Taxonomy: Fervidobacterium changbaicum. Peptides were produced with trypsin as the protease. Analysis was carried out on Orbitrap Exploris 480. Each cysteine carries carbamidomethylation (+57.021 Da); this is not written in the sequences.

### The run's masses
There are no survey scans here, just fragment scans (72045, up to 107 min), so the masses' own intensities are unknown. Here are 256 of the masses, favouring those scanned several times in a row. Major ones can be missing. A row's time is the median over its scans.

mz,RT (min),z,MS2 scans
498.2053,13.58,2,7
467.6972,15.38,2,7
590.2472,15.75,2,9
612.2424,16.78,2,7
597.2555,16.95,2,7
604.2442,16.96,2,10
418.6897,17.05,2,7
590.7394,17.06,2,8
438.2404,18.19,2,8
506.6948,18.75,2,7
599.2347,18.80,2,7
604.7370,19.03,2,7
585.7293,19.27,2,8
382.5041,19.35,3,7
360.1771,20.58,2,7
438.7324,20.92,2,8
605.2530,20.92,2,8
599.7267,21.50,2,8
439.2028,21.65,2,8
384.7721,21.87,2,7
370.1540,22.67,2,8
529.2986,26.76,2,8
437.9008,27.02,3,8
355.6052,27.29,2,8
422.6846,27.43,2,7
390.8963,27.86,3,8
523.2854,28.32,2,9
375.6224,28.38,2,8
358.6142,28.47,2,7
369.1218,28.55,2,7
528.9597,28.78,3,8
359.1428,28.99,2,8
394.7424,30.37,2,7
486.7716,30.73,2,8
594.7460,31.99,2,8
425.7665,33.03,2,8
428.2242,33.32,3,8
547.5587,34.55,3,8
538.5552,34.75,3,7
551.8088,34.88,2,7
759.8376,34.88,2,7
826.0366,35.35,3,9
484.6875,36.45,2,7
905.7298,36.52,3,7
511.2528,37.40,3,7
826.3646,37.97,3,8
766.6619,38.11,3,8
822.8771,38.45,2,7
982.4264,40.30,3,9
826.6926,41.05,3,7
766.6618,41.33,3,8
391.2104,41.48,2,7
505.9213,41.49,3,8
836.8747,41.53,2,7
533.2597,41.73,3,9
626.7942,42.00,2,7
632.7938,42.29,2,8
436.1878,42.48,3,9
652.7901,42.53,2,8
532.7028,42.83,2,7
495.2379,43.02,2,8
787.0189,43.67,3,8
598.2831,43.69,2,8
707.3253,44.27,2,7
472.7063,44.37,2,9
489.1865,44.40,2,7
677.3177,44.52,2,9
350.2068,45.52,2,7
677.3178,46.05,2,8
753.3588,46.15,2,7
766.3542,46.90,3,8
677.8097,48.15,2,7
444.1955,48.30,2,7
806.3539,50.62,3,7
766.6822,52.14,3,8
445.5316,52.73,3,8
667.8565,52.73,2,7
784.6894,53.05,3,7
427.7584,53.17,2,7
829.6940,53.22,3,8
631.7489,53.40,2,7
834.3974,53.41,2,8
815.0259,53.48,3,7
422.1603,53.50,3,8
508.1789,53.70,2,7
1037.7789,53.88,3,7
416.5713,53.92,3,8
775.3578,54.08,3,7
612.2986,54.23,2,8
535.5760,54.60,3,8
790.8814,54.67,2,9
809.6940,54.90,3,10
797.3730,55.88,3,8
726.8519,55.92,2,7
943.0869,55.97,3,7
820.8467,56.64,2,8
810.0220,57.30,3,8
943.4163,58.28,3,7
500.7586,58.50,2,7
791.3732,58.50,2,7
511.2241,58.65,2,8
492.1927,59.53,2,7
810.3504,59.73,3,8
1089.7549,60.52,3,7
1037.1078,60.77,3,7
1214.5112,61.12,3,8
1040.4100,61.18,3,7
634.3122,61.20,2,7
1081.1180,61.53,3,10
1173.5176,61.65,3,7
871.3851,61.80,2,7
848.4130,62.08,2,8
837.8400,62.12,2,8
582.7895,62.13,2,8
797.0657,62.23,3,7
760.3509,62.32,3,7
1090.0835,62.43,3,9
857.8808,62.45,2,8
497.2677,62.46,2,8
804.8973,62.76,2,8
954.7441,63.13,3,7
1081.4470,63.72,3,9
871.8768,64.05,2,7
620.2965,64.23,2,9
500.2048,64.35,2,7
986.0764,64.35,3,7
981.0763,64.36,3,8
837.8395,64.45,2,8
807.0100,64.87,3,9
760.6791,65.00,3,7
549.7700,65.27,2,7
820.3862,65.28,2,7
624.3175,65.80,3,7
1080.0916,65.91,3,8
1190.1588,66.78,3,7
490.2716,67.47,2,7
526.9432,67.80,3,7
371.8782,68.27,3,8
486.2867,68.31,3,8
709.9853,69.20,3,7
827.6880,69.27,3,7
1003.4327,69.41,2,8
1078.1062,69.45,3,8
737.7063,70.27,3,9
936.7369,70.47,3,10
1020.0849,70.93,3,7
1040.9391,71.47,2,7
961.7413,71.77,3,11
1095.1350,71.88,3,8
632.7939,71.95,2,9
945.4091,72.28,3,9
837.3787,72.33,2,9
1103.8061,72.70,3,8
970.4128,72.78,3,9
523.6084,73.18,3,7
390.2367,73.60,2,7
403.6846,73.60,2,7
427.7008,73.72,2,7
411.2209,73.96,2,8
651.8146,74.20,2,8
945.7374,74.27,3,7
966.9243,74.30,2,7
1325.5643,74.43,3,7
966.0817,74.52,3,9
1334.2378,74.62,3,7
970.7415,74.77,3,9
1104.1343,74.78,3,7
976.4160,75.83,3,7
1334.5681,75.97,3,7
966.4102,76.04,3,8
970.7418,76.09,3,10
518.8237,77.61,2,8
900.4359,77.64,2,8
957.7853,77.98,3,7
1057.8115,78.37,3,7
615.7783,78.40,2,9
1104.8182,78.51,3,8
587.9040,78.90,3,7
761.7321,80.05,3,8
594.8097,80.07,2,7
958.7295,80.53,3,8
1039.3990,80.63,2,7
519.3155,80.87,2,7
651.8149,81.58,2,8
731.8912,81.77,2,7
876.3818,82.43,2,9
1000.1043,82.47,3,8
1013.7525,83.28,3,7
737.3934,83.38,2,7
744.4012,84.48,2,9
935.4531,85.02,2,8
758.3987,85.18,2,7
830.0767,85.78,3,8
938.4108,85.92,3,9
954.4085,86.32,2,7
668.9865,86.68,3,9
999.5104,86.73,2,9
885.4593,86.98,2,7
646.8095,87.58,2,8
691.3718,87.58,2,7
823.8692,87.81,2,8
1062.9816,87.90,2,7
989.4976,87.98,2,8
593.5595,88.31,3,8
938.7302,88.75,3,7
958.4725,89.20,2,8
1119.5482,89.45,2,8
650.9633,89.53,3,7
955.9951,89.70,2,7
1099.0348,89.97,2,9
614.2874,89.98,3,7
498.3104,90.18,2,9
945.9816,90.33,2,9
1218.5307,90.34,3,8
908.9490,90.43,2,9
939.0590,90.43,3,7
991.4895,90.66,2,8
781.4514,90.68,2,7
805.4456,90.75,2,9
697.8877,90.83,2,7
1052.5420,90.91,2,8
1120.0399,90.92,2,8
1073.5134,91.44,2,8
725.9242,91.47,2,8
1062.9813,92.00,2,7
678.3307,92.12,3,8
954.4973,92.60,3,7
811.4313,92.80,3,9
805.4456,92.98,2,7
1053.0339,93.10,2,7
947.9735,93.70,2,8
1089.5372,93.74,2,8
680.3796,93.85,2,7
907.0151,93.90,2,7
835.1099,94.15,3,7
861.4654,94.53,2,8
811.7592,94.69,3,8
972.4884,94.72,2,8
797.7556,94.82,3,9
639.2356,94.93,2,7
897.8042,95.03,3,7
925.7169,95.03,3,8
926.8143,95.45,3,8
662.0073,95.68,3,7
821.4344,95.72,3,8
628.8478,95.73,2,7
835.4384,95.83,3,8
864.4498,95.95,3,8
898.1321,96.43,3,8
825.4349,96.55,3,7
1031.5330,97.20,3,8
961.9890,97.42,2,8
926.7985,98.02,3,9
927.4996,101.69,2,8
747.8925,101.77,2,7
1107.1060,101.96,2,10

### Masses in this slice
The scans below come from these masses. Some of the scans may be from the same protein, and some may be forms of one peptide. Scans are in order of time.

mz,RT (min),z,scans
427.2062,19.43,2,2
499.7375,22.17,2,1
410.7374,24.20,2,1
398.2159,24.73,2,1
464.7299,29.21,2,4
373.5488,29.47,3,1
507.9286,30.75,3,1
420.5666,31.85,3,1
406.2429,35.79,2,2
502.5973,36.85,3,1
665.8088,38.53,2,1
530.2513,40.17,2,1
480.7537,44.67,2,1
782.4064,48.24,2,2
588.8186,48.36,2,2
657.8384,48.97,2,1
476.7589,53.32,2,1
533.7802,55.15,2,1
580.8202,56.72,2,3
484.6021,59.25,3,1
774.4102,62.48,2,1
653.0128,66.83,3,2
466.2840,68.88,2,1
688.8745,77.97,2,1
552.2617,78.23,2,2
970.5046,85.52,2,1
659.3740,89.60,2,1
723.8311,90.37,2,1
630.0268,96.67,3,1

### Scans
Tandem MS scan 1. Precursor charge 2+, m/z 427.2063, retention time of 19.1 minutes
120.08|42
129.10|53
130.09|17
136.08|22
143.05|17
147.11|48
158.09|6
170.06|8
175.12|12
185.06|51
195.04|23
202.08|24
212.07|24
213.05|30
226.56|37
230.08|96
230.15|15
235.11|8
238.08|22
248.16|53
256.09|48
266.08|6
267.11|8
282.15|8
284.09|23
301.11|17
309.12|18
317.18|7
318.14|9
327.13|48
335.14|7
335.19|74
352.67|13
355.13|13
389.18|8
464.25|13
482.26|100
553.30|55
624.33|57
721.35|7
Suggested sequence: DNAAFSTK [secure, 99%]
Peak identities:
120.08|42 Imm-F
129.10|53 y1-H2O
130.09|17 y1-NH3
136.08|22 ?
143.05|17 ?
147.11|48 y1
158.09|6 ?
170.06|8 ?
175.12|12 ?
185.06|51 ?
195.04|23 ?
202.08|24 a2
212.07|24 b2-H2O
213.05|30 b2-NH3
226.56|37 ?
230.08|96 b2
230.15|15 y2-H2O
235.11|8 internal FS
238.08|22 ?
248.16|53 y2
256.09|48 ?
266.08|6 ?
267.11|8 ?
282.15|8 ?
284.09|23 b3-NH3
301.11|17 b3
309.12|18 ?
317.18|7 y3-H2O
318.14|9 ?
327.13|48 ?
335.14|7 ?
335.19|74 y3
352.67|13 ?
355.13|13 b4-NH3
389.18|8 ?
464.25|13 y4-H2O
482.26|100 y4
553.30|55 y5
624.33|57 y6
721.35|7 y7-NH3

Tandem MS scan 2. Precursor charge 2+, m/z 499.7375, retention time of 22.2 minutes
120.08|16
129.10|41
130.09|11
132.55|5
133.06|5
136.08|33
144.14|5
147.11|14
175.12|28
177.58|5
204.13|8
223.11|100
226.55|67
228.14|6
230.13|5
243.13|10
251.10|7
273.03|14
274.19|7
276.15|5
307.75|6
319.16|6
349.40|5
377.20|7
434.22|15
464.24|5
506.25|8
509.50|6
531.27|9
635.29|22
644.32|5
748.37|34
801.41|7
Suggested sequence: SYIEETEK [secure, 99%]
Peak identities:
120.08|16 ?
129.10|41 y1-H2O
130.09|11 y1-NH3
132.55|5 ?
133.06|5 ?
136.08|33 Imm-Y
144.14|5 ?
147.11|14 y1
175.12|28 ?
177.58|5 ?
204.13|8 ?
223.11|100 a2
226.55|67 ?
228.14|6 ?
230.13|5 ?
243.13|10 internal IE
251.10|7 b2
273.03|14 ?
274.19|7 ?
276.15|5 y2
307.75|6 ?
319.16|6 ?
349.40|5 ?
377.20|7 y3
434.22|15 ?
464.24|5 ?
506.25|8 y4
509.50|6 ?
531.27|9 ?
635.29|22 y5
644.32|5 ?
748.37|34 y6
801.41|7 ?

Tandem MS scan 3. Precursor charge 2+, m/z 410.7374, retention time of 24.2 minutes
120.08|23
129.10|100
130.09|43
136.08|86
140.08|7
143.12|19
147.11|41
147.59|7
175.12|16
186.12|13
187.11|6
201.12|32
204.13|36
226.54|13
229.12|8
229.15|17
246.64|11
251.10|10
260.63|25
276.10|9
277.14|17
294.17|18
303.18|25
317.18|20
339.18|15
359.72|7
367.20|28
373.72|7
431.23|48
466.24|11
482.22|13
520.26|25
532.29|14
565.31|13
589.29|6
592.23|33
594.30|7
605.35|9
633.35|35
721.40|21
Suggested sequence: VGVVYQR [favoured, 80%] or anything else [outside chance, 20%]
Peak identities:
120.08|23 ?
129.10|100 a2
130.09|43 ?
136.08|86 Imm-Y
140.08|7 ?
143.12|19 ?
147.11|41 ?
147.59|7 ?
175.12|16 y1
186.12|13 ?
187.11|6 ?
201.12|32 ?
204.13|36 ?
226.54|13 ?
229.12|8 ?
229.15|17 ?
246.64|11 ?
251.10|10 ?
260.63|25 ?
276.10|9 ?
277.14|17 ?
294.17|18 ?
303.18|25 y2
317.18|20 ?
339.18|15 ?
359.72|7 ?
367.20|28 ?
373.72|7 ?
431.23|48 ?
466.24|11 y3
482.22|13 ?
520.26|25 ?
532.29|14 ?
565.31|13 y4
589.29|6 ?
592.23|33 ?
594.30|7 ?
605.35|9 ?
633.35|35 ?
721.40|21 y6

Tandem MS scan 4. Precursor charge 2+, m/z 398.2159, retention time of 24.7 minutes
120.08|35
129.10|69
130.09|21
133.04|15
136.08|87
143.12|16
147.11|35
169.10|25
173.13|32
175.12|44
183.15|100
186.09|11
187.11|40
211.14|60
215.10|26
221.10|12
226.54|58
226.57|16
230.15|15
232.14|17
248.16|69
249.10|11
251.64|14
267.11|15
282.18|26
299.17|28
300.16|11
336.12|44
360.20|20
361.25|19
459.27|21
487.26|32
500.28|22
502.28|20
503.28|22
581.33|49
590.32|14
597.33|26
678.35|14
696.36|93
Suggested sequence: VDGYLTK [secure, 99%]
Peak identities:
120.08|35 ?
129.10|69 y1-H2O
130.09|21 y1-NH3
133.04|15 ?
136.08|87 Imm-Y
143.12|16 ?
147.11|35 y1
169.10|25 ?
173.13|32 ?
175.12|44 ?
183.15|100 ?
186.09|11 ?
187.11|40 a2
211.14|60 ?
215.10|26 b2
221.10|12 ?
226.54|58 ?
226.57|16 ?
230.15|15 y2-H2O
232.14|17 ?
248.16|69 y2
249.10|11 ?
251.64|14 ?
267.11|15 ?
282.18|26 ?
299.17|28 ?
300.16|11 ?
336.12|44 internal DGY
360.20|20 ?
361.25|19 y3
459.27|21 ?
487.26|32 ?
500.28|22 ?
502.28|20 ?
503.28|22 ?
581.33|49 y5
590.32|14 ?
597.33|26 ?
678.35|14 y6-H2O
696.36|93 y6

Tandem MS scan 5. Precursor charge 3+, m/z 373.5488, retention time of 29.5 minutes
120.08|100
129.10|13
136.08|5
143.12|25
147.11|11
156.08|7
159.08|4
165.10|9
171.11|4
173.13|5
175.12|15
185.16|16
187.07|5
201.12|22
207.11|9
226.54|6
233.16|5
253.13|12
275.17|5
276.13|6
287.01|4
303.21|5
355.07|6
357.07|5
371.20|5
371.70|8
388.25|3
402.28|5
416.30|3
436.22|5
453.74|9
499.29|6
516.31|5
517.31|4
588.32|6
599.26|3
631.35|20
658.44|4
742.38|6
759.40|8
Suggested sequence: VLFQNDVKR [secure, 99%]
Peak identities:
120.08|100 Imm-F
129.10|13 ?
136.08|5 ?
143.12|25 ?
147.11|11 ?
156.08|7 ?
159.08|4 ?
165.10|9 ?
171.11|4 ?
173.13|5 ?
175.12|15 y1
185.16|16 a2
187.07|5 ?
201.12|22 ?
207.11|9 ?
226.54|6 ?
233.16|5 ?
253.13|12 ?
275.17|5 ?
276.13|6 internal FQ
287.01|4 ?
303.21|5 y2
355.07|6 ?
357.07|5 ?
371.20|5 y6-H2O++
371.70|8 y6-NH3++
388.25|3 ?
402.28|5 y3
416.30|3 ?
436.22|5 ?
453.74|9 y7++
499.29|6 y4-H2O
516.31|5 ?
517.31|4 y4
588.32|6 ?
599.26|3 ?
631.35|20 y5
658.44|4 ?
742.38|6 y6-NH3
759.40|8 y6

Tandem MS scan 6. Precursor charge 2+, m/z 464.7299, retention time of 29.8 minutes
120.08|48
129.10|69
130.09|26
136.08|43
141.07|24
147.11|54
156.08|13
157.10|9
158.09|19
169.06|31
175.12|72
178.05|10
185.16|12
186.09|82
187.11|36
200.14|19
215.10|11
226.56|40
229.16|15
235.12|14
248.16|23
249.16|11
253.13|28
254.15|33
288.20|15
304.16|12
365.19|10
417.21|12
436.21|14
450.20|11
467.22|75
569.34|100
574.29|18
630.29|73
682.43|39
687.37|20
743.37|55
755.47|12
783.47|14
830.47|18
Suggested sequence: ANLYYER [secure, 99%]
Peak identities:
120.08|48 ?
129.10|69 ?
130.09|26 ?
136.08|43 Imm-Y
141.07|24 ?
147.11|54 ?
156.08|13 ?
157.10|9 ?
158.09|19 a2
169.06|31 b2-NH3
175.12|72 y1
178.05|10 ?
185.16|12 ?
186.09|82 b2
187.11|36 ?
200.14|19 ?
215.10|11 ?
226.56|40 ?
229.16|15 ?
235.12|14 ?
248.16|23 ?
249.16|11 ?
253.13|28 ?
254.15|33 ?
288.20|15 ?
304.16|12 y2
365.19|10 ?
417.21|12 ?
436.21|14 ?
450.20|11 y3-NH3
467.22|75 y3
569.34|100 ?
574.29|18 ?
630.29|73 y4
682.43|39 ?
687.37|20 ?
743.37|55 y5
755.47|12 ?
783.47|14 ?
830.47|18 ?

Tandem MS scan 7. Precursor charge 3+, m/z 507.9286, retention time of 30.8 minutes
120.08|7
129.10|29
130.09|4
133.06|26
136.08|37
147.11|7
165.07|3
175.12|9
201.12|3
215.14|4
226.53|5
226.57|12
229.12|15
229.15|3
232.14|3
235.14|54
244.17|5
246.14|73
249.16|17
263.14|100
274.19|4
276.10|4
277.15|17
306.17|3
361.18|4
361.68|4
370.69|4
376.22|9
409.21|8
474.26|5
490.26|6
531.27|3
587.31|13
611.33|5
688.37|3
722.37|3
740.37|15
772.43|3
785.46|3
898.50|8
Suggested sequence: M[+15.9949]QGYKPLTPSEVR [secure, 99%]
Peak identities:
120.08|7 ?
129.10|29 ?
130.09|4 ?
133.06|26 ?
136.08|37 Imm-Y
147.11|7 ?
165.07|3 ?
175.12|9 y1
201.12|3 ?
215.14|4 ?
226.53|5 ?
226.57|12 ?
229.12|15 ?
229.15|3 ?
232.14|3 ?
235.14|54 ?
244.17|5 ?
246.14|73 ?
249.16|17 ?
263.14|100 ?
274.19|4 y2
276.10|4 b2
277.15|17 ?
306.17|3 ?
361.18|4 ?
361.68|4 ?
370.69|4 ?
376.22|9 ?
409.21|8 b7-NH3++
474.26|5 ?
490.26|6 y4
531.27|3 ?
587.31|13 y5
611.33|5 ?
688.37|3 y6
722.37|3 ?
740.37|15 ?
772.43|3 ?
785.46|3 ?
898.50|8 y8

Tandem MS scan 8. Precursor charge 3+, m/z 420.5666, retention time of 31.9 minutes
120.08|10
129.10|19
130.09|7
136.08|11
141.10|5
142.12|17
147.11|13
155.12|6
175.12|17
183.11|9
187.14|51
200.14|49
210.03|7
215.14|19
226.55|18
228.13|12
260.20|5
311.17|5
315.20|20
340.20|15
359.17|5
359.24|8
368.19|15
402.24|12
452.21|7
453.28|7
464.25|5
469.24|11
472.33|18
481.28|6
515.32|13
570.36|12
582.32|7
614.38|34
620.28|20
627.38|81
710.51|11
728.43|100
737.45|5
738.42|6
Suggested sequence: YERGNPALALR [probable, 85%] or anything else [outside chance, 15%]
Peak identities:
120.08|10 ?
129.10|19 ?
130.09|7 ?
136.08|11 Imm-Y
141.10|5 ?
142.12|17 ?
147.11|13 ?
155.12|6 ?
175.12|17 y1
183.11|9 ?
187.14|51 ?
200.14|49 ?
210.03|7 ?
215.14|19 ?
226.55|18 ?
228.13|12 ?
260.20|5 ?
311.17|5 ?
315.20|20 ?
340.20|15 ?
359.17|5 b6++
359.24|8 y3
368.19|15 ?
402.24|12 ?
452.21|7 ?
453.28|7 ?
464.25|5 ?
469.24|11 ?
472.33|18 y4
481.28|6 ?
515.32|13 ?
570.36|12 ?
582.32|7 ?
614.38|34 ?
620.28|20 b5
627.38|81 ?
710.51|11 ?
728.43|100 ?
737.45|5 ?
738.42|6 ?

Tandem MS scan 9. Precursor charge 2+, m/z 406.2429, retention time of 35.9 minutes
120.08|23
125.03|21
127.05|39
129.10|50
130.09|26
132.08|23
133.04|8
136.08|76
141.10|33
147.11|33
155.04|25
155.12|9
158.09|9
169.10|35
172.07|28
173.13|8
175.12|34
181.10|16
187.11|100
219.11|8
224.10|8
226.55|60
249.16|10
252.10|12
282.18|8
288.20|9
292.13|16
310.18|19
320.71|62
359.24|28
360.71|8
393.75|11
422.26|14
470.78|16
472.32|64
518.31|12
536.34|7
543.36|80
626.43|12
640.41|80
Relative to scan 8, the neutral mass is about 448.21 Da lighter. Shared peaks include scan 8's y1, y3 and y4. Shifted by that mass: that scan's b5 to 172.07 (b2 here).
Suggested sequence: GNPALALR [secure, 99%]
Peak identities:
120.08|23 ?
125.03|21 ?
127.05|39 ?
129.10|50 ?
130.09|26 ?
132.08|23 ?
133.04|8 ?
136.08|76 ?
141.10|33 ?
147.11|33 ?
155.04|25 b2-NH3
155.12|9 ?
158.09|9 y1-NH3
169.10|35 ?
172.07|28 b2
173.13|8 ?
175.12|34 y1
181.10|16 ?
187.11|100 ?
219.11|8 ?
224.10|8 ?
226.55|60 ?
249.16|10 ?
252.10|12 b3-NH3
282.18|8 internal PAL
288.20|9 y2
292.13|16 ?
310.18|19 ?
320.71|62 y6++
359.24|28 y3
360.71|8 ?
393.75|11 ?
422.26|14 ?
470.78|16 ?
472.32|64 y4
518.31|12 ?
536.34|7 ?
543.36|80 y5
626.43|12 ?
640.41|80 y6

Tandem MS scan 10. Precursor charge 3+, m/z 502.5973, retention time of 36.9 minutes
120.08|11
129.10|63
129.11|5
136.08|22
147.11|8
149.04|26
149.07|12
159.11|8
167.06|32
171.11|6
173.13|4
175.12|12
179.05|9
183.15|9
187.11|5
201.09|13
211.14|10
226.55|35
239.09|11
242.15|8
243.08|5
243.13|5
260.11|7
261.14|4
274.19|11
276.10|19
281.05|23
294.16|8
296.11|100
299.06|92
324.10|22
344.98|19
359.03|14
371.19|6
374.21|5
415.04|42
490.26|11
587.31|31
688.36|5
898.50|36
Relative to scan 7, the neutral mass is about 15.99 Da lighter. Shared peaks include that scan's y1, y2, y4, y5, y6 and y8. Moved by the same mass: that scan's b2 to 260.11.
Suggested sequence: MQGYKPLTPSEVR [secure, 99%]
Peak identities:
120.08|11 ?
129.10|63 ?
129.11|5 Imm-R
136.08|22 Imm-Y
147.11|8 ?
149.04|26 ?
149.07|12 ?
159.11|8 ?
167.06|32 ?
171.11|6 ?
173.13|4 ?
175.12|12 y1
179.05|9 ?
183.15|9 ?
187.11|5 ?
201.09|13 ?
211.14|10 ?
226.55|35 ?
239.09|11 ?
242.15|8 ?
243.08|5 b2-NH3
243.13|5 ?
260.11|7 b2
261.14|4 ?
274.19|11 y2
276.10|19 ?
281.05|23 ?
294.16|8 y5++
296.11|100 ?
299.06|92 ?
324.10|22 ?
344.98|19 ?
359.03|14 ?
371.19|6 ?
374.21|5 ?
415.04|42 ?
490.26|11 y4
587.31|31 y5
688.36|5 y6
898.50|36 y8

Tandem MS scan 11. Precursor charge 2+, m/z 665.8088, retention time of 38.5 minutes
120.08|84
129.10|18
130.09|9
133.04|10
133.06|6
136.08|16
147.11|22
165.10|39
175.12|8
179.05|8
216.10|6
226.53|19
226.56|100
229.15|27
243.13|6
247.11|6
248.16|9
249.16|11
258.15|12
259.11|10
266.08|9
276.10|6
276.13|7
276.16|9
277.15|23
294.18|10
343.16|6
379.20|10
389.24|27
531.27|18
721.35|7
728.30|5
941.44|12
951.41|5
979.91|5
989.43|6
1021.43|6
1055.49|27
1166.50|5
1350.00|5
Suggested sequence: FQNGYNEVMTK [secure, 99%]
Peak identities:
120.08|84 Imm-F
129.10|18 y1-H2O
130.09|9 y1-NH3
133.04|10 ?
133.06|6 ?
136.08|16 Imm-Y
147.11|22 y1
165.10|39 ?
175.12|8 ?
179.05|8 ?
216.10|6 ?
226.53|19 ?
226.56|100 ?
229.15|27 ?
243.13|6 ?
247.11|6 ?
248.16|9 y2
249.16|11 ?
258.15|12 ?
259.11|10 b2-NH3
266.08|9 ?
276.10|6 ?
276.13|7 b2
276.16|9 ?
277.15|23 ?
294.18|10 ?
343.16|6 internal NEV
379.20|10 y3
389.24|27 ?
531.27|18 ?
721.35|7 y6
728.30|5 ?
941.44|12 y8
951.41|5 ?
979.91|5 ?
989.43|6 ?
1021.43|6 ?
1055.49|27 y9
1166.50|5 b10-H2O
1350.00|5 ?

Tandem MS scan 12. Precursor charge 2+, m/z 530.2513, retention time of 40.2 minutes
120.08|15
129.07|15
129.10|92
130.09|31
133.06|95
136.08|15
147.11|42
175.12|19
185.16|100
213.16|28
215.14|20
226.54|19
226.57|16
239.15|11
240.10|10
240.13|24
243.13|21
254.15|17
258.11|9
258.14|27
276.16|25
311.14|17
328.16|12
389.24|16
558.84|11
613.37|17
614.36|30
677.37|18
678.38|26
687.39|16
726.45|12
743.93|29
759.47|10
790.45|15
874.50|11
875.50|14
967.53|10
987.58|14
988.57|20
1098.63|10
Suggested sequence: QAQIDEEIN [outside chance, 25%] or anything else [favoured, 75%]
Peak identities:
120.08|15 ?
129.07|15 ?
129.10|92 ?
130.09|31 ?
133.06|95 y1
136.08|15 ?
147.11|42 ?
175.12|19 ?
185.16|100 ?
213.16|28 ?
215.14|20 ?
226.54|19 ?
226.57|16 ?
239.15|11 ?
240.10|10 ?
240.13|24 ?
243.13|21 ?
254.15|17 ?
258.11|9 ?
258.14|27 ?
276.16|25 ?
311.14|17 b3-NH3
328.16|12 b3
389.24|16 ?
558.84|11 ?
613.37|17 ?
614.36|30 ?
677.37|18 ?
678.38|26 ?
687.39|16 ?
726.45|12 ?
743.93|29 ?
759.47|10 ?
790.45|15 ?
874.50|11 ?
875.50|14 ?
967.53|10 ?
987.58|14 ?
988.57|20 ?
1098.63|10 ?

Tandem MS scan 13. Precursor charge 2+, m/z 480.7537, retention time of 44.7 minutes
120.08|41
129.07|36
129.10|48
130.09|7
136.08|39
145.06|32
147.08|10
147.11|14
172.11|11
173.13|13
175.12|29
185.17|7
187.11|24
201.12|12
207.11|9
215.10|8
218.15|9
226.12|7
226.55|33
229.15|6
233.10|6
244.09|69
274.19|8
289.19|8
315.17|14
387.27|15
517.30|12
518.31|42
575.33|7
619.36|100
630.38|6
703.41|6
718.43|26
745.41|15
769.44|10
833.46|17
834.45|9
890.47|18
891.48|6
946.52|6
Suggested sequence: SGADLLDAAK [probable, 90%]
Peak identities:
120.08|41 ?
129.07|36 ?
129.10|48 y1-H2O
130.09|7 y1-NH3
136.08|39 ?
145.06|32 b2
147.08|10 ?
147.11|14 y1
172.11|11 ?
173.13|13 ?
175.12|29 ?
185.17|7 ?
187.11|24 ?
201.12|12 y2-NH3
207.11|9 ?
215.10|8 ?
218.15|9 y2
226.12|7 ?
226.55|33 ?
229.15|6 ?
233.10|6 ?
244.09|69 ?
274.19|8 ?
289.19|8 y3
315.17|14 ?
387.27|15 ?
517.30|12 y5
518.31|42 ?
575.33|7 ?
619.36|100 ?
630.38|6 y6
703.41|6 ?
718.43|26 ?
745.41|15 y7
769.44|10 ?
833.46|17 ?
834.45|9 ?
890.47|18 ?
891.48|6 ?
946.52|6 ?

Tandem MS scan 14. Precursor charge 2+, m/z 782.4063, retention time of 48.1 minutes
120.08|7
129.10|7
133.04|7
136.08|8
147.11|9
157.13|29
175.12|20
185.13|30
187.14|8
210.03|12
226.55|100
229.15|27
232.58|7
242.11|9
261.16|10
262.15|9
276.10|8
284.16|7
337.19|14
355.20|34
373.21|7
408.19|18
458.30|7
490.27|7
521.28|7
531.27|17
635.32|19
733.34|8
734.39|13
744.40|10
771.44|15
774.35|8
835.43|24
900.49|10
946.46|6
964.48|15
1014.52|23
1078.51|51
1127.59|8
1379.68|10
Suggested sequence: IASTINETVNLM[+15.9949]NK [secure, 99%]
Peak identities:
120.08|7 ?
129.10|7 y1-H2O
133.04|7 ?
136.08|8 ?
147.11|9 y1
157.13|29 a2
175.12|20 ?
185.13|30 b2
187.14|8 ?
210.03|12 ?
226.55|100 ?
229.15|27 ?
232.58|7 ?
242.11|9 ?
261.16|10 y2
262.15|9 ?
276.10|8 ?
284.16|7 ?
337.19|14 ?
355.20|34 b4-H2O
373.21|7 b4
408.19|18 y3
458.30|7 ?
490.27|7 ?
521.28|7 y4
531.27|17 ?
635.32|19 y5
733.34|8 ?
734.39|13 y6
744.40|10 ?
771.44|15 y7-CH4SO
774.35|8 ?
835.43|24 y7
900.49|10 ?
946.46|6 y8-H2O
964.48|15 y8
1014.52|23 y9-CH4SO
1078.51|51 y9
1127.59|8 ?
1379.68|10 y12

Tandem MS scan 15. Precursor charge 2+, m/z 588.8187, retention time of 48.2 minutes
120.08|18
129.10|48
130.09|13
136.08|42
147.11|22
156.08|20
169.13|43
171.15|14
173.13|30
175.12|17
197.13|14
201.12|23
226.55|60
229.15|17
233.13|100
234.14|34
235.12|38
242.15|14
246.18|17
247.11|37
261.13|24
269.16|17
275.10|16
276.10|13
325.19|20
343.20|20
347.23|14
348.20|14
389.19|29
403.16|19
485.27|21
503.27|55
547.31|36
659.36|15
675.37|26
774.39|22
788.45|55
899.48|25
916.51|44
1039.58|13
Suggested sequence: M[+15.9949]LQLQAEISK [secure, 99%]
Peak identities:
120.08|18 ?
129.10|48 y1-H2O
130.09|13 y1-NH3
136.08|42 ?
147.11|22 y1
156.08|20 ?
169.13|43 ?
171.15|14 ?
173.13|30 ?
175.12|17 ?
197.13|14 b2-CH4SO
201.12|23 ?
226.55|60 ?
229.15|17 ?
233.13|100 a2
234.14|34 y2
235.12|38 ?
242.15|14 ?
246.18|17 ?
247.11|37 ?
261.13|24 b2
269.16|17 ?
275.10|16 ?
276.10|13 ?
325.19|20 b3-CH4SO
343.20|20 ?
347.23|14 y3
348.20|14 ?
389.19|29 b3
403.16|19 ?
485.27|21 ?
503.27|55 ?
547.31|36 y5
659.36|15 ?
675.37|26 y6
774.39|22 ?
788.45|55 y7
899.48|25 y8-NH3
916.51|44 y8
1039.58|13 ?

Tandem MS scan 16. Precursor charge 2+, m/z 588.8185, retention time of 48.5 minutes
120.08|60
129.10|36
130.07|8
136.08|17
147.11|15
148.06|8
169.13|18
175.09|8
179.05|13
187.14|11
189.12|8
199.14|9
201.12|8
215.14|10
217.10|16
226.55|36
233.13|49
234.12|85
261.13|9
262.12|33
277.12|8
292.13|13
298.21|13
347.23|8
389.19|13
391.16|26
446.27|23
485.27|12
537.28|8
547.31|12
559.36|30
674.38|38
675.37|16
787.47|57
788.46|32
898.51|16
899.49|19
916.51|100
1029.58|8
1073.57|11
Same precursor as scan 15 and at about the same time. Recurring here: that scan's b2, b3, y1, y3, y5, y6, y7 and y8.
Suggested sequence: M[+15.9949]LQLQAEISK [secure, 99%]
Peak identities:
120.08|60 ?
129.10|36 y1-H2O
130.07|8 ?
136.08|17 ?
147.11|15 y1
148.06|8 ?
169.13|18 ?
175.09|8 ?
179.05|13 ?
187.14|11 ?
189.12|8 ?
199.14|9 ?
201.12|8 ?
215.14|10 ?
217.10|16 ?
226.55|36 ?
233.13|49 a2
234.12|85 ?
261.13|9 b2
262.12|33 ?
277.12|8 ?
292.13|13 ?
298.21|13 ?
347.23|8 y3
389.19|13 b3
391.16|26 ?
446.27|23 ?
485.27|12 ?
537.28|8 ?
547.31|12 y5
559.36|30 ?
674.38|38 ?
675.37|16 y6
787.47|57 ?
788.46|32 y7
898.51|16 y8-H2O
899.49|19 y8-NH3
916.51|100 y8
1029.58|8 y9
1073.57|11 ?

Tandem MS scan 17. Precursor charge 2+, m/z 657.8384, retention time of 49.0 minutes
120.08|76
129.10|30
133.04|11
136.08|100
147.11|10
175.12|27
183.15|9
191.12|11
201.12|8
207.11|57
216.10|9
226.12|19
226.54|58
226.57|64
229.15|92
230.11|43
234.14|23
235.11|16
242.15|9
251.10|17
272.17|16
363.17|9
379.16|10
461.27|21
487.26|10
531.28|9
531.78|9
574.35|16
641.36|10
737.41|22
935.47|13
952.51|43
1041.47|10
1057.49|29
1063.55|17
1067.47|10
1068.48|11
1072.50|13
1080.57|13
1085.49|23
Suggested sequence: AYQSQYLNLSK [secure, 99%]
Peak identities:
120.08|76 ?
129.10|30 y1-H2O
133.04|11 ?
136.08|100 Imm-Y
147.11|10 y1
175.12|27 ?
183.15|9 ?
191.12|11 ?
201.12|8 ?
207.11|57 a2
216.10|9 ?
226.12|19 ?
226.54|58 ?
226.57|64 ?
229.15|92 ?
230.11|43 ?
234.14|23 y2
235.11|16 b2
242.15|9 ?
251.10|17 ?
272.17|16 ?
363.17|9 b3
379.16|10 internal YQS
461.27|21 y4
487.26|10 ?
531.28|9 ?
531.78|9 y9-H2O++
574.35|16 y5
641.36|10 ?
737.41|22 y6
935.47|13 ?
952.51|43 y8
1041.47|10 ?
1057.49|29 ?
1063.55|17 y9-NH3
1067.47|10 ?
1068.48|11 ?
1072.50|13 ?
1080.57|13 y9
1085.49|23 ?

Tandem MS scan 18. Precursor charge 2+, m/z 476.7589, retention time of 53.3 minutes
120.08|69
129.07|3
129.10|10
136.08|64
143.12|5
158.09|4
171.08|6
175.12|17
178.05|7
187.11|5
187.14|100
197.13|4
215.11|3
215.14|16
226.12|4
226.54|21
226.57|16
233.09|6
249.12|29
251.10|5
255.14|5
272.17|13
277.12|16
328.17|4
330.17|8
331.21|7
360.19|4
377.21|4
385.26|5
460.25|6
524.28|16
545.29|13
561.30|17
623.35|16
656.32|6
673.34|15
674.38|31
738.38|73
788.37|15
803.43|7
Suggested sequence: TIDVFTTR [secure, 99%]
Peak identities:
120.08|69 Imm-F
129.07|3 ?
129.10|10 ?
136.08|64 ?
143.12|5 ?
158.09|4 y1-NH3
171.08|6 ?
175.12|17 y1
178.05|7 ?
187.11|5 ?
187.14|100 a2
197.13|4 b2-H2O
215.11|3 ?
215.14|16 b2
226.12|4 ?
226.54|21 ?
226.57|16 ?
233.09|6 ?
249.12|29 internal FT
251.10|5 ?
255.14|5 ?
272.17|13 ?
277.12|16 ?
328.17|4 ?
330.17|8 b3
331.21|7 ?
360.19|4 y3-NH3
377.21|4 y3
385.26|5 ?
460.25|6 ?
524.28|16 y4
545.29|13 ?
561.30|17 ?
623.35|16 y5
656.32|6 ?
673.34|15 ?
674.38|31 ?
738.38|73 y6
788.37|15 ?
803.43|7 ?

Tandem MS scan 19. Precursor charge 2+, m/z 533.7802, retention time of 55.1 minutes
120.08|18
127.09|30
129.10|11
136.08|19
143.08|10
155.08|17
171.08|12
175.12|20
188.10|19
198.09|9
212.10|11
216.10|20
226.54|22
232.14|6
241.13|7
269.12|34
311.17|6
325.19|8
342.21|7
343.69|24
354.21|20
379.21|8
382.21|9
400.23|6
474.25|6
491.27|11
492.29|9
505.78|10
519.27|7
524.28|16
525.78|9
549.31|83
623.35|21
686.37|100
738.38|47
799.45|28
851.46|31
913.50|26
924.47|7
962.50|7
Relative to scan 18, this peptide measures about 114.04 Da heavier. The peaks in common include that scan's y1, y4, y5 and y6.
Suggested sequence: NTIDVFTTR [secure, 99%]
Peak identities:
120.08|18 Imm-F
127.09|30 ?
129.10|11 ?
136.08|19 ?
143.08|10 ?
155.08|17 ?
171.08|12 ?
175.12|20 y1
188.10|19 a2
198.09|9 b2-H2O
212.10|11 ?
216.10|20 b2
226.54|22 ?
232.14|6 ?
241.13|7 ?
269.12|34 ?
311.17|6 b3-H2O
325.19|8 ?
342.21|7 ?
343.69|24 ?
354.21|20 ?
379.21|8 ?
382.21|9 ?
400.23|6 ?
474.25|6 ?
491.27|11 ?
492.29|9 ?
505.78|10 ?
519.27|7 ?
524.28|16 y4
525.78|9 ?
549.31|83 ?
623.35|21 y5
686.37|100 ?
738.38|47 y6
799.45|28 ?
851.46|31 y7
913.50|26 ?
924.47|7 ?
962.50|7 ?

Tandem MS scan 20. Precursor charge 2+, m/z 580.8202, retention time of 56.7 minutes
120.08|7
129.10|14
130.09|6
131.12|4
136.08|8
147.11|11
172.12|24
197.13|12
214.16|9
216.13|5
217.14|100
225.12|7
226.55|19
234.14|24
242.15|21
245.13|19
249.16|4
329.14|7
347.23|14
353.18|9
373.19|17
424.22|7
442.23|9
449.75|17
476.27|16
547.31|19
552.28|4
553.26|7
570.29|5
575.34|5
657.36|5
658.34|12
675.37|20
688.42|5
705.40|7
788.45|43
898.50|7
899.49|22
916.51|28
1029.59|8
Against scan 16, the neutral mass is about 16.00 Da lighter. The peaks in common include scan 16's y1, y3, y5, y6, y7, y8 and y9. Shifted by that mass: scan 16's b2 to 245.13, b3 to 373.19.
Suggested sequence: MLQLQAEISK [secure, 99%]
Peak identities:
120.08|7 ?
129.10|14 y1-H2O
130.09|6 y1-NH3
131.12|4 ?
136.08|8 ?
147.11|11 y1
172.12|24 ?
197.13|12 ?
214.16|9 internal LQ-CO
216.13|5 y2-H2O
217.14|100 a2
225.12|7 ?
226.55|19 ?
234.14|24 y2
242.15|21 internal LQ
245.13|19 b2
249.16|4 ?
329.14|7 internal QAE
347.23|14 y3
353.18|9 ?
373.19|17 b3
424.22|7 ?
442.23|9 internal LQAE
449.75|17 y8-H2O++
476.27|16 y4
547.31|19 y5
552.28|4 ?
553.26|7 ?
570.29|5 ?
575.34|5 ?
657.36|5 y6-H2O
658.34|12 y6-NH3
675.37|20 y6
688.42|5 ?
705.40|7 ?
788.45|43 y7
898.50|7 y8-H2O
899.49|22 y8-NH3
916.51|28 y8
1029.59|8 y9

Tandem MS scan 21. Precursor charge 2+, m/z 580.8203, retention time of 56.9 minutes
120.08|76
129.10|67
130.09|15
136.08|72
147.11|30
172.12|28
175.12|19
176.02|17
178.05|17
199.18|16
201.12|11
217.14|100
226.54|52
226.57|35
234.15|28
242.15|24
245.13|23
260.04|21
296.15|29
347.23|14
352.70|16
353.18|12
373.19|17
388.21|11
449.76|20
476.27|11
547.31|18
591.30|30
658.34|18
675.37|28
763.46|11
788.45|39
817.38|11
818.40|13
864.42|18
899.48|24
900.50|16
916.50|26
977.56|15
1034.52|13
Same precursor as scan 20 and at about the same time. Shared peaks include that scan's y1, y2, y3, y4, y5, y6, y7 and y8.
Suggested sequence: MLQLQAEISK [secure, 99%]
Peak identities:
120.08|76 ?
129.10|67 y1-H2O
130.09|15 y1-NH3
136.08|72 ?
147.11|30 y1
172.12|28 ?
175.12|19 ?
176.02|17 ?
178.05|17 ?
199.18|16 ?
201.12|11 ?
217.14|100 a2
226.54|52 ?
226.57|35 ?
234.15|28 y2
242.15|24 ?
245.13|23 b2
260.04|21 ?
296.15|29 ?
347.23|14 y3
352.70|16 ?
353.18|12 ?
373.19|17 b3
388.21|11 ?
449.76|20 y8-H2O++
476.27|11 y4
547.31|18 y5
591.30|30 ?
658.34|18 y6-NH3
675.37|28 y6
763.46|11 ?
788.45|39 y7
817.38|11 ?
818.40|13 ?
864.42|18 ?
899.48|24 y8-NH3
900.50|16 ?
916.50|26 y8
977.56|15 ?
1034.52|13 ?

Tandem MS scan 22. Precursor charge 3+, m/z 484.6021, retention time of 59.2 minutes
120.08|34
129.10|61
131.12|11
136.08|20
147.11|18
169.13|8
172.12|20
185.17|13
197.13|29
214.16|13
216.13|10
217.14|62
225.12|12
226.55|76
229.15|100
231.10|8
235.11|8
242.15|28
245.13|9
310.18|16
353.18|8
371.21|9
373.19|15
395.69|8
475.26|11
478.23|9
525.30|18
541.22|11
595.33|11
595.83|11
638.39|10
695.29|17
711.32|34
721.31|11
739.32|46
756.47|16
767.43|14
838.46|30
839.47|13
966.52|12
Compared with scan 21, the neutral mass is about 291.16 Da heavier. The peaks in common include that scan's b2, b3 and y1. Shifted by that mass: scan 21's y2 to 525.30 (y4 here), y3 to 638.39 (y5 here), y4 to 767.43 (y6 here), y5 to 838.46 (y7 here), y6 to 966.52 (y8 here).
Suggested sequence: MLQLQAEISKYK [secure, 99%]
Peak identities:
120.08|34 ?
129.10|61 y1-H2O
131.12|11 ?
136.08|20 Imm-Y
147.11|18 y1
169.13|8 ?
172.12|20 ?
185.17|13 ?
197.13|29 ?
214.16|13 ?
216.13|10 ?
217.14|62 a2
225.12|12 ?
226.55|76 ?
229.15|100 ?
231.10|8 ?
235.11|8 ?
242.15|28 ?
245.13|9 b2
310.18|16 y2
353.18|8 ?
371.21|9 ?
373.19|15 b3
395.69|8 ?
475.26|11 y8-NH3++
478.23|9 ?
525.30|18 y4
541.22|11 ?
595.33|11 y10-H2O++
595.83|11 y10-NH3++
638.39|10 y5
695.29|17 ?
711.32|34 ?
721.31|11 ?
739.32|46 ?
756.47|16 ?
767.43|14 y6
838.46|30 y7
839.47|13 ?
966.52|12 y8

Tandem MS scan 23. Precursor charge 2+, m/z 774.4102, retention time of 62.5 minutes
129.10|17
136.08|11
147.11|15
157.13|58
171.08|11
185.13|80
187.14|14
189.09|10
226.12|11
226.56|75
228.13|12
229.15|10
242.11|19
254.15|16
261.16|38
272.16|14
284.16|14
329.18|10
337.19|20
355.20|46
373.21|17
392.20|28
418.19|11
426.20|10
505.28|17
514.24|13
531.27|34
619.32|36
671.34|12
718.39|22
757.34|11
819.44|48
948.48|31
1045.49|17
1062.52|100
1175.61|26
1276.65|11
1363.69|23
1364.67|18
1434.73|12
Compared with scan 14, this peptide measures about 15.99 Da lighter. Recurring here: that scan's b2, b4, y1 and y2. Moved by the same mass: that scan's y3 to 392.20, y4 to 505.28, y5 to 619.32, y6 to 718.39, y7 to 819.44.
Suggested sequence: IASTINETVNLMNK [secure, 99%]
Peak identities:
129.10|17 y1-H2O
136.08|11 ?
147.11|15 y1
157.13|58 a2
171.08|11 internal ST-H2O
185.13|80 b2
187.14|14 ?
189.09|10 internal ST
226.12|11 ?
226.56|75 ?
228.13|12 internal IN
229.15|10 ?
242.11|19 ?
254.15|16 b3-H2O
261.16|38 y2
272.16|14 b3
284.16|14 ?
329.18|10 internal TIN
337.19|20 ?
355.20|46 b4-H2O
373.21|17 b4
392.20|28 y3
418.19|11 ?
426.20|10 ?
505.28|17 y4
514.24|13 ?
531.27|34 ?
619.32|36 y5
671.34|12 ?
718.39|22 y6
757.34|11 ?
819.44|48 y7
948.48|31 y8
1045.49|17 y9-NH3
1062.52|100 y9
1175.61|26 y10
1276.65|11 y11
1363.69|23 y12
1364.67|18 ?
1434.73|12 y13

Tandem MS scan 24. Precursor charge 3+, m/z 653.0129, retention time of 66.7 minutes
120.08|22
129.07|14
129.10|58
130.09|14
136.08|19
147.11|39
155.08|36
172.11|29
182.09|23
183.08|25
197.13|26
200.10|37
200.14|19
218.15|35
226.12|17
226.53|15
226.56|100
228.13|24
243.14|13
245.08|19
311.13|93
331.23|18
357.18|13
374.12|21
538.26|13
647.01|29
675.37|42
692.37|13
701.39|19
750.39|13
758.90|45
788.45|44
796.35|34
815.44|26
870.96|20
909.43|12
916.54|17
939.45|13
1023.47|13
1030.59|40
Suggested sequence: QAQIDEEINKINTELAK [secure, 99%]
Peak identities:
120.08|22 ?
129.07|14 ?
129.10|58 y1-H2O
130.09|14 y1-NH3
136.08|19 ?
147.11|39 y1
155.08|36 ?
172.11|29 a2
182.09|23 b2-H2O
183.08|25 b2-NH3
197.13|26 ?
200.10|37 b2
200.14|19 y2-H2O
218.15|35 y2
226.12|17 ?
226.53|15 ?
226.56|100 ?
228.13|24 internal IN
243.14|13 internal NK
245.08|19 internal DE
311.13|93 b3-NH3
331.23|18 y3
357.18|13 internal QID
374.12|21 internal DEE
538.26|13 b5-H2O
647.01|29 prec-H2O+++
675.37|42 y6
692.37|13 y12-H2O++
701.39|19 y12++
750.39|13 ?
758.90|45 y13++
788.45|44 y7
796.35|34 b7-H2O
815.44|26 y14++
870.96|20 y15-NH3++
909.43|12 b8-H2O
916.54|17 y8
939.45|13 ?
1023.47|13 b9-H2O
1030.59|40 y9

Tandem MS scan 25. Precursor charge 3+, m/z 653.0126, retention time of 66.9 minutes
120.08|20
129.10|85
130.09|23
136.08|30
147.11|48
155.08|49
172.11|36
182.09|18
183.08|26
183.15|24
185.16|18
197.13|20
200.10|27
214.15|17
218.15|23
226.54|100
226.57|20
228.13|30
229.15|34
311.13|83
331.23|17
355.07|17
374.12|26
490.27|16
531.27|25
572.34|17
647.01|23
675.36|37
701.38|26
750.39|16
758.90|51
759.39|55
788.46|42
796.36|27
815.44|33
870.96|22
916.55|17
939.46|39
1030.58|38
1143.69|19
Same precursor as scan 24 and at about the same time. Recurring here: that scan's y3, y6, y7, y8, y9, y12++, y13++ and y14++.
Suggested sequence: QAQIDEEINKINTELAK [secure, 99%]
Peak identities:
120.08|20 ?
129.10|85 y1-H2O
130.09|23 y1-NH3
136.08|30 ?
147.11|48 y1
155.08|49 ?
172.11|36 a2
182.09|18 b2-H2O
183.08|26 b2-NH3
183.15|24 ?
185.16|18 ?
197.13|20 ?
200.10|27 b2
214.15|17 ?
218.15|23 y2
226.54|100 ?
226.57|20 ?
228.13|30 internal IN
229.15|34 ?
311.13|83 b3-NH3
331.23|17 y3
355.07|17 ?
374.12|26 internal DEE
490.27|16 ?
531.27|25 ?
572.34|17 y10++
647.01|23 prec-H2O+++
675.36|37 y6
701.38|26 y12++
750.39|16 y13-NH3++
758.90|51 y13++
759.39|55 ?
788.46|42 y7
796.36|27 b7-H2O
815.44|33 y14++
870.96|22 y15-NH3++
916.55|17 y8
939.46|39 ?
1030.58|38 y9
1143.69|19 y10

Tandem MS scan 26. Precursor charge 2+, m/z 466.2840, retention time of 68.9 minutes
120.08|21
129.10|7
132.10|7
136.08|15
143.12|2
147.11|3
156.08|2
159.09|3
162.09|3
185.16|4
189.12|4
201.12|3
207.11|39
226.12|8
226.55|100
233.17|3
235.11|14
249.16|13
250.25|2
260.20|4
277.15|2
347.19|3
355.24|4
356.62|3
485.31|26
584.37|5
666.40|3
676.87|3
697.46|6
Suggested sequence: SFLVPQLK [secure, 99%]
Peak identities:
120.08|21 Imm-F
129.10|7 y1-H2O
132.10|7 ?
136.08|15 ?
143.12|2 ?
147.11|3 y1
156.08|2 ?
159.09|3 ?
162.09|3 ?
185.16|4 ?
189.12|4 ?
201.12|3 ?
207.11|39 a2
226.12|8 ?
226.55|100 ?
233.17|3 ?
235.11|14 b2
249.16|13 ?
250.25|2 ?
260.20|4 y2
277.15|2 ?
347.19|3 ?
355.24|4 ?
356.62|3 ?
485.31|26 y4
584.37|5 y5
666.40|3 ?
676.87|3 ?
697.46|6 y6

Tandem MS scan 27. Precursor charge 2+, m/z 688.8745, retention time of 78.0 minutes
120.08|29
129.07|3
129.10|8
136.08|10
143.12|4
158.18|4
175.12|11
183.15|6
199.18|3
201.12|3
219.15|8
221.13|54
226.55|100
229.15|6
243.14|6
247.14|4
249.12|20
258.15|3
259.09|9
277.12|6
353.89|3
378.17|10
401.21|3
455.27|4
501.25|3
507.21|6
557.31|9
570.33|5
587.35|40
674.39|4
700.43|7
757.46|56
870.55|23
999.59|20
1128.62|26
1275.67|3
Suggested sequence: TFEELGLPTTIR [secure, 99%]
Peak identities:
120.08|29 Imm-F
129.07|3 ?
129.10|8 ?
136.08|10 ?
143.12|4 ?
158.18|4 ?
175.12|11 y1
183.15|6 ?
199.18|3 ?
201.12|3 ?
219.15|8 ?
221.13|54 a2
226.55|100 ?
229.15|6 ?
243.14|6 internal EL
247.14|4 ?
249.12|20 b2
258.15|3 ?
259.09|9 internal EE
277.12|6 internal FE
353.89|3 ?
378.17|10 b3
401.21|3 ?
455.27|4 ?
501.25|3 ?
507.21|6 b4
557.31|9 ?
570.33|5 ?
587.35|40 y5
674.39|4 ?
700.43|7 y6
757.46|56 y7
870.55|23 y8
999.59|20 y9
1128.62|26 y10
1275.67|3 ?

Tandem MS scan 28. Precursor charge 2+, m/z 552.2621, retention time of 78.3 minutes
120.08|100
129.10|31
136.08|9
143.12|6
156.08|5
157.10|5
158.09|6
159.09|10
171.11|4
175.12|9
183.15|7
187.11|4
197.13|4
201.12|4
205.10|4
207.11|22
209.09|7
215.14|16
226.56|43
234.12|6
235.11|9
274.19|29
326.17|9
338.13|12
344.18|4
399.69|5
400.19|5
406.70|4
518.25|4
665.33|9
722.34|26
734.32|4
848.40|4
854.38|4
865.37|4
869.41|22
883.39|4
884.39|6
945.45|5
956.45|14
Suggested sequence: FSFGFEDVR [secure, 99%]
Peak identities:
120.08|100 Imm-F
129.10|31 ?
136.08|9 ?
143.12|6 ?
156.08|5 ?
157.10|5 ?
158.09|6 y1-NH3
159.09|10 ?
171.11|4 ?
175.12|9 y1
183.15|7 ?
187.11|4 ?
197.13|4 ?
201.12|4 ?
205.10|4 internal FG
207.11|22 a2
209.09|7 ?
215.14|16 ?
226.56|43 ?
234.12|6 ?
235.11|9 b2
274.19|29 y2
326.17|9 ?
338.13|12 ?
344.18|4 ?
399.69|5 ?
400.19|5 ?
406.70|4 ?
518.25|4 ?
665.33|9 y5
722.34|26 y6
734.32|4 ?
848.40|4 ?
854.38|4 ?
865.37|4 ?
869.41|22 y7
883.39|4 ?
884.39|6 ?
945.45|5 ?
956.45|14 y8

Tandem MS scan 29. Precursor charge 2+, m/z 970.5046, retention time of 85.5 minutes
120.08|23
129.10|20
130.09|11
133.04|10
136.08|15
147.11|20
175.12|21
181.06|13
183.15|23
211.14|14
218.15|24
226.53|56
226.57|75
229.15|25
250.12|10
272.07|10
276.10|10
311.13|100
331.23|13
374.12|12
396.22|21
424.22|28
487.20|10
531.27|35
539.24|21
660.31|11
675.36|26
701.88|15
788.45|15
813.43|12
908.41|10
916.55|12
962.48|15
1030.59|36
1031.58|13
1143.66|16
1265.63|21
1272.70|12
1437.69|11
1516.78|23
Relative to scan 25, the neutral mass is about 17.02 Da lighter. The peaks in common include scan 25's y1, y2, y3, y6, y7, y8 and y9.
Suggested sequence: [-17.0265]-QAQIDEEINKINTELAK [secure, 99%]
Peak identities:
120.08|23 ?
129.10|20 y1-H2O
130.09|11 y1-NH3
133.04|10 ?
136.08|15 ?
147.11|20 y1
175.12|21 ?
181.06|13 ?
183.15|23 ?
211.14|14 ?
218.15|24 y2
226.53|56 ?
226.57|75 ?
229.15|25 ?
250.12|10 ?
272.07|10 ?
276.10|10 ?
311.13|100 b3
331.23|13 y3
374.12|12 internal DEE
396.22|21 a4
424.22|28 b4
487.20|10 internal IDEE
531.27|35 ?
539.24|21 b5
660.31|11 ?
675.36|26 y6
701.88|15 ?
788.45|15 y7
813.43|12 ?
908.41|10 ?
916.55|12 y8
962.48|15 ?
1030.59|36 y9
1031.58|13 ?
1143.66|16 y10
1265.63|21 b11
1272.70|12 y11
1437.69|11 ?
1516.78|23 y13

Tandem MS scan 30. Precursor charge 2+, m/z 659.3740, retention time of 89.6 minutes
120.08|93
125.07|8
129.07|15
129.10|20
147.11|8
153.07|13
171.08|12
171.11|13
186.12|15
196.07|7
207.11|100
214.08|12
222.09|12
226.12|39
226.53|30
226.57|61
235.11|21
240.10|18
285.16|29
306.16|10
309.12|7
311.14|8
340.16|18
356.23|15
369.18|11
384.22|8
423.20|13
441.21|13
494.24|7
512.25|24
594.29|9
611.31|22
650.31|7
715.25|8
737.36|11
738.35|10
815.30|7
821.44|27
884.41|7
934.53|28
Suggested sequence: LGNVLFDDALLK [probable, 90%]
Peak identities:
120.08|93 Imm-F
125.07|8 ?
129.07|15 ?
129.10|20 y1-H2O
147.11|8 y1
153.07|13 ?
171.08|12 ?
171.11|13 b2
186.12|15 ?
196.07|7 ?
207.11|100 ?
214.08|12 ?
222.09|12 ?
226.12|39 ?
226.53|30 ?
226.57|61 ?
235.11|21 ?
240.10|18 ?
285.16|29 b3
306.16|10 ?
309.12|7 ?
311.14|8 ?
340.16|18 ?
356.23|15 a4
369.18|11 ?
384.22|8 b4
423.20|13 ?
441.21|13 ?
494.24|7 ?
512.25|24 ?
594.29|9 ?
611.31|22 ?
650.31|7 ?
715.25|8 ?
737.36|11 ?
738.35|10 ?
815.30|7 ?
821.44|27 y7
884.41|7 ?
934.53|28 y8

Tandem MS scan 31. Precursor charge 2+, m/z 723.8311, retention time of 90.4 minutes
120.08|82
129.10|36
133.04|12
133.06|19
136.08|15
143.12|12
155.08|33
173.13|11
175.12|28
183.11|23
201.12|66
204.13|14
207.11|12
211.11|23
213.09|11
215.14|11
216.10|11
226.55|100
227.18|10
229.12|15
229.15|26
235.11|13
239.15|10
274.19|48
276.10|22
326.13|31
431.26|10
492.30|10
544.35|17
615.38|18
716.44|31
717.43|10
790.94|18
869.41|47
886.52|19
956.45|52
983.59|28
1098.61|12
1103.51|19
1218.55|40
Against scan 28, the neutral mass is about 343.14 Da heavier. Shared peaks include scan 28's y1, y2, y7 and y8.
Suggested sequence: EVDFSFGFEDVR [secure, 99%]
Peak identities:
120.08|82 Imm-F
129.10|36 ?
133.04|12 ?
133.06|19 ?
136.08|15 ?
143.12|12 ?
155.08|33 ?
173.13|11 ?
175.12|28 y1
183.11|23 ?
201.12|66 a2
204.13|14 ?
207.11|12 internal FS-CO
211.11|23 b2-H2O
213.09|11 ?
215.14|11 ?
216.10|11 ?
226.55|100 ?
227.18|10 ?
229.12|15 b2
229.15|26 ?
235.11|13 internal FS
239.15|10 ?
274.19|48 y2
276.10|22 ?
326.13|31 b3-H2O
431.26|10 ?
492.30|10 ?
544.35|17 ?
615.38|18 ?
716.44|31 ?
717.43|10 ?
790.94|18 ?
869.41|47 y7
886.52|19 ?
956.45|52 y8
983.59|28 ?
1098.61|12 ?
1103.51|19 y9
1218.55|40 y10

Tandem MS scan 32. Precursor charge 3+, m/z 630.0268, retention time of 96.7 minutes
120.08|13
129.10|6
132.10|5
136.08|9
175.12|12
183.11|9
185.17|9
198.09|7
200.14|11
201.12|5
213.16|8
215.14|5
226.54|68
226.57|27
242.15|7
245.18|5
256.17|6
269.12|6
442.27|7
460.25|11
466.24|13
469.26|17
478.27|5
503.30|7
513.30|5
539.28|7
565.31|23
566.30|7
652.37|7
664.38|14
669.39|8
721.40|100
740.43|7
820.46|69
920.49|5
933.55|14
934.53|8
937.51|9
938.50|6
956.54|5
Suggested sequence: QVSLQLANTLVGVVYQR [secure, 99%]
Peak identities:
120.08|13 ?
129.10|6 ?
132.10|5 ?
136.08|9 Imm-Y
175.12|12 y1
183.11|9 internal SL-H2O
185.17|9 internal LV-CO
198.09|7 ?
200.14|11 a2
201.12|5 internal SL
213.16|8 internal LV
215.14|5 internal TL
226.54|68 ?
226.57|27 ?
242.15|7 internal LQ
245.18|5 ?
256.17|6 internal VGV
269.12|6 ?
442.27|7 internal SLQL
460.25|11 ?
466.24|13 y3
469.26|17 ?
478.27|5 ?
503.30|7 ?
513.30|5 ?
539.28|7 b5-NH3
565.31|23 y4
566.30|7 y10-NH3++
652.37|7 b6-NH3
664.38|14 y5
669.39|8 b6
721.40|100 y6
740.43|7 b7
820.46|69 y7
920.49|5 ?
933.55|14 y8
934.53|8 ?
937.51|9 b9-H2O
938.50|6 b9-NH3
956.54|5 ?

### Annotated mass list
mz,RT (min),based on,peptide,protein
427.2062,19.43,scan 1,DNAAFSTK,ABC transporter permease (A0ABX5QQS1)
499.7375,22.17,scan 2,SYIEETEK,ABC transporter permease (A0ABX5QQS1)
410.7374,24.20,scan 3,VGVVYQR (uncertain),"Type IV pili twitching motility protein PilT (A0AAE5XAE6), if the peptide is right"
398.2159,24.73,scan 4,VDGYLTK,Type IV pili twitching motility protein PilT (A0AAE5XAE6)
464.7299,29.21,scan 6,ANLYYER,Type IV pili twitching motility protein PilT (A0AAE5XAE6)
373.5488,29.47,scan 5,VLFQNDVKR,ABC transporter permease (A0ABX5QQS1)
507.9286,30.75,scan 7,M[+15.9949]QGYKPLTPSEVR,Type IV pili twitching motility protein PilT (A0AAE5XAE6)
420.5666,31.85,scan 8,YERGNPALALR,Type IV pili twitching motility protein PilT (A0AAE5XAE6)
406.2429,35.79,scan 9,GNPALALR,Type IV pili twitching motility protein PilT (A0AAE5XAE6)
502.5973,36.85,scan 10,MQGYKPLTPSEVR,Type IV pili twitching motility protein PilT (A0AAE5XAE6)
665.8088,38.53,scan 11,FQNGYNEVMTK,ABC transporter permease (A0ABX5QQS1)
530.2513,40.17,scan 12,QAQIDEEIN (only a guess),"ABC transporter permease (A0ABX5QQS1), if the peptide is right"
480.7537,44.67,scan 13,SGADLLDAAK,ABC transporter permease (A0ABX5QQS1)
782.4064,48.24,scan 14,IASTINETVNLM[+15.9949]NK,ABC transporter permease (A0ABX5QQS1)
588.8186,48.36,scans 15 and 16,M[+15.9949]LQLQAEISK,ABC transporter permease (A0ABX5QQS1)
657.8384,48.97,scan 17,AYQSQYLNLSK,ABC transporter permease (A0ABX5QQS1)
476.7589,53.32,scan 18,TIDVFTTR,ABC transporter permease (A0ABX5QQS1)
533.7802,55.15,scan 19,NTIDVFTTR,ABC transporter permease (A0ABX5QQS1)
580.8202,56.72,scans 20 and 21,MLQLQAEISK,ABC transporter permease (A0ABX5QQS1)
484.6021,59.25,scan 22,MLQLQAEISKYK,ABC transporter permease (A0ABX5QQS1)
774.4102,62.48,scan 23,IASTINETVNLMNK,ABC transporter permease (A0ABX5QQS1)
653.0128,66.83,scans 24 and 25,QAQIDEEINKINTELAK,ABC transporter permease (A0ABX5QQS1)
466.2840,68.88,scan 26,SFLVPQLK,ABC transporter permease (A0ABX5QQS1)
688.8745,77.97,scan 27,TFEELGLPTTIR,Type IV pili twitching motility protein PilT (A0AAE5XAE6)
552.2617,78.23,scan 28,FSFGFEDVR,Type IV pili twitching motility protein PilT (A0AAE5XAE6)
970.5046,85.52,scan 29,[-17.0265]-QAQIDEEINKINTELAK,ABC transporter permease (A0ABX5QQS1)
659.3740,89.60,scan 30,LGNVLFDDALLK,Type IV pili twitching motility protein PilT (A0AAE5XAE6)
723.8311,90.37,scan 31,EVDFSFGFEDVR,Type IV pili twitching motility protein PilT (A0AAE5XAE6)
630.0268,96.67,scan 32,QVSLQLANTLVGVVYQR,Type IV pili twitching motility protein PilT (A0AAE5XAE6)

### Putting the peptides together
- Scans 1, 2, 5, 11, 13, 14, 15, 16, 17, 18, 19, 20, 21, 22, 23, 24, 25, 26 and 29: 13 peptides of ABC transporter permease (CBS1_02375, A0ABX5QQS1). These scans cover residues 36-43, 91-99, 102-109, 219-229, 233-240, 248-257, 306-316, 333-355, 363-374 and 377-393 of its 803 residues. Scan 12 may belong here too.
- Scans 4, 6, 7, 8, 9, 10, 27, 28, 30, 31 and 32: 10 peptides of Type IV pili twitching motility protein PilT (CBS1_02170, A0AAE5XAE6). These scans cover residues 31-50, 68-79, 82-96, 104-115, 250-266 and 310-321 of its 352 residues. Scan 3 may belong here too.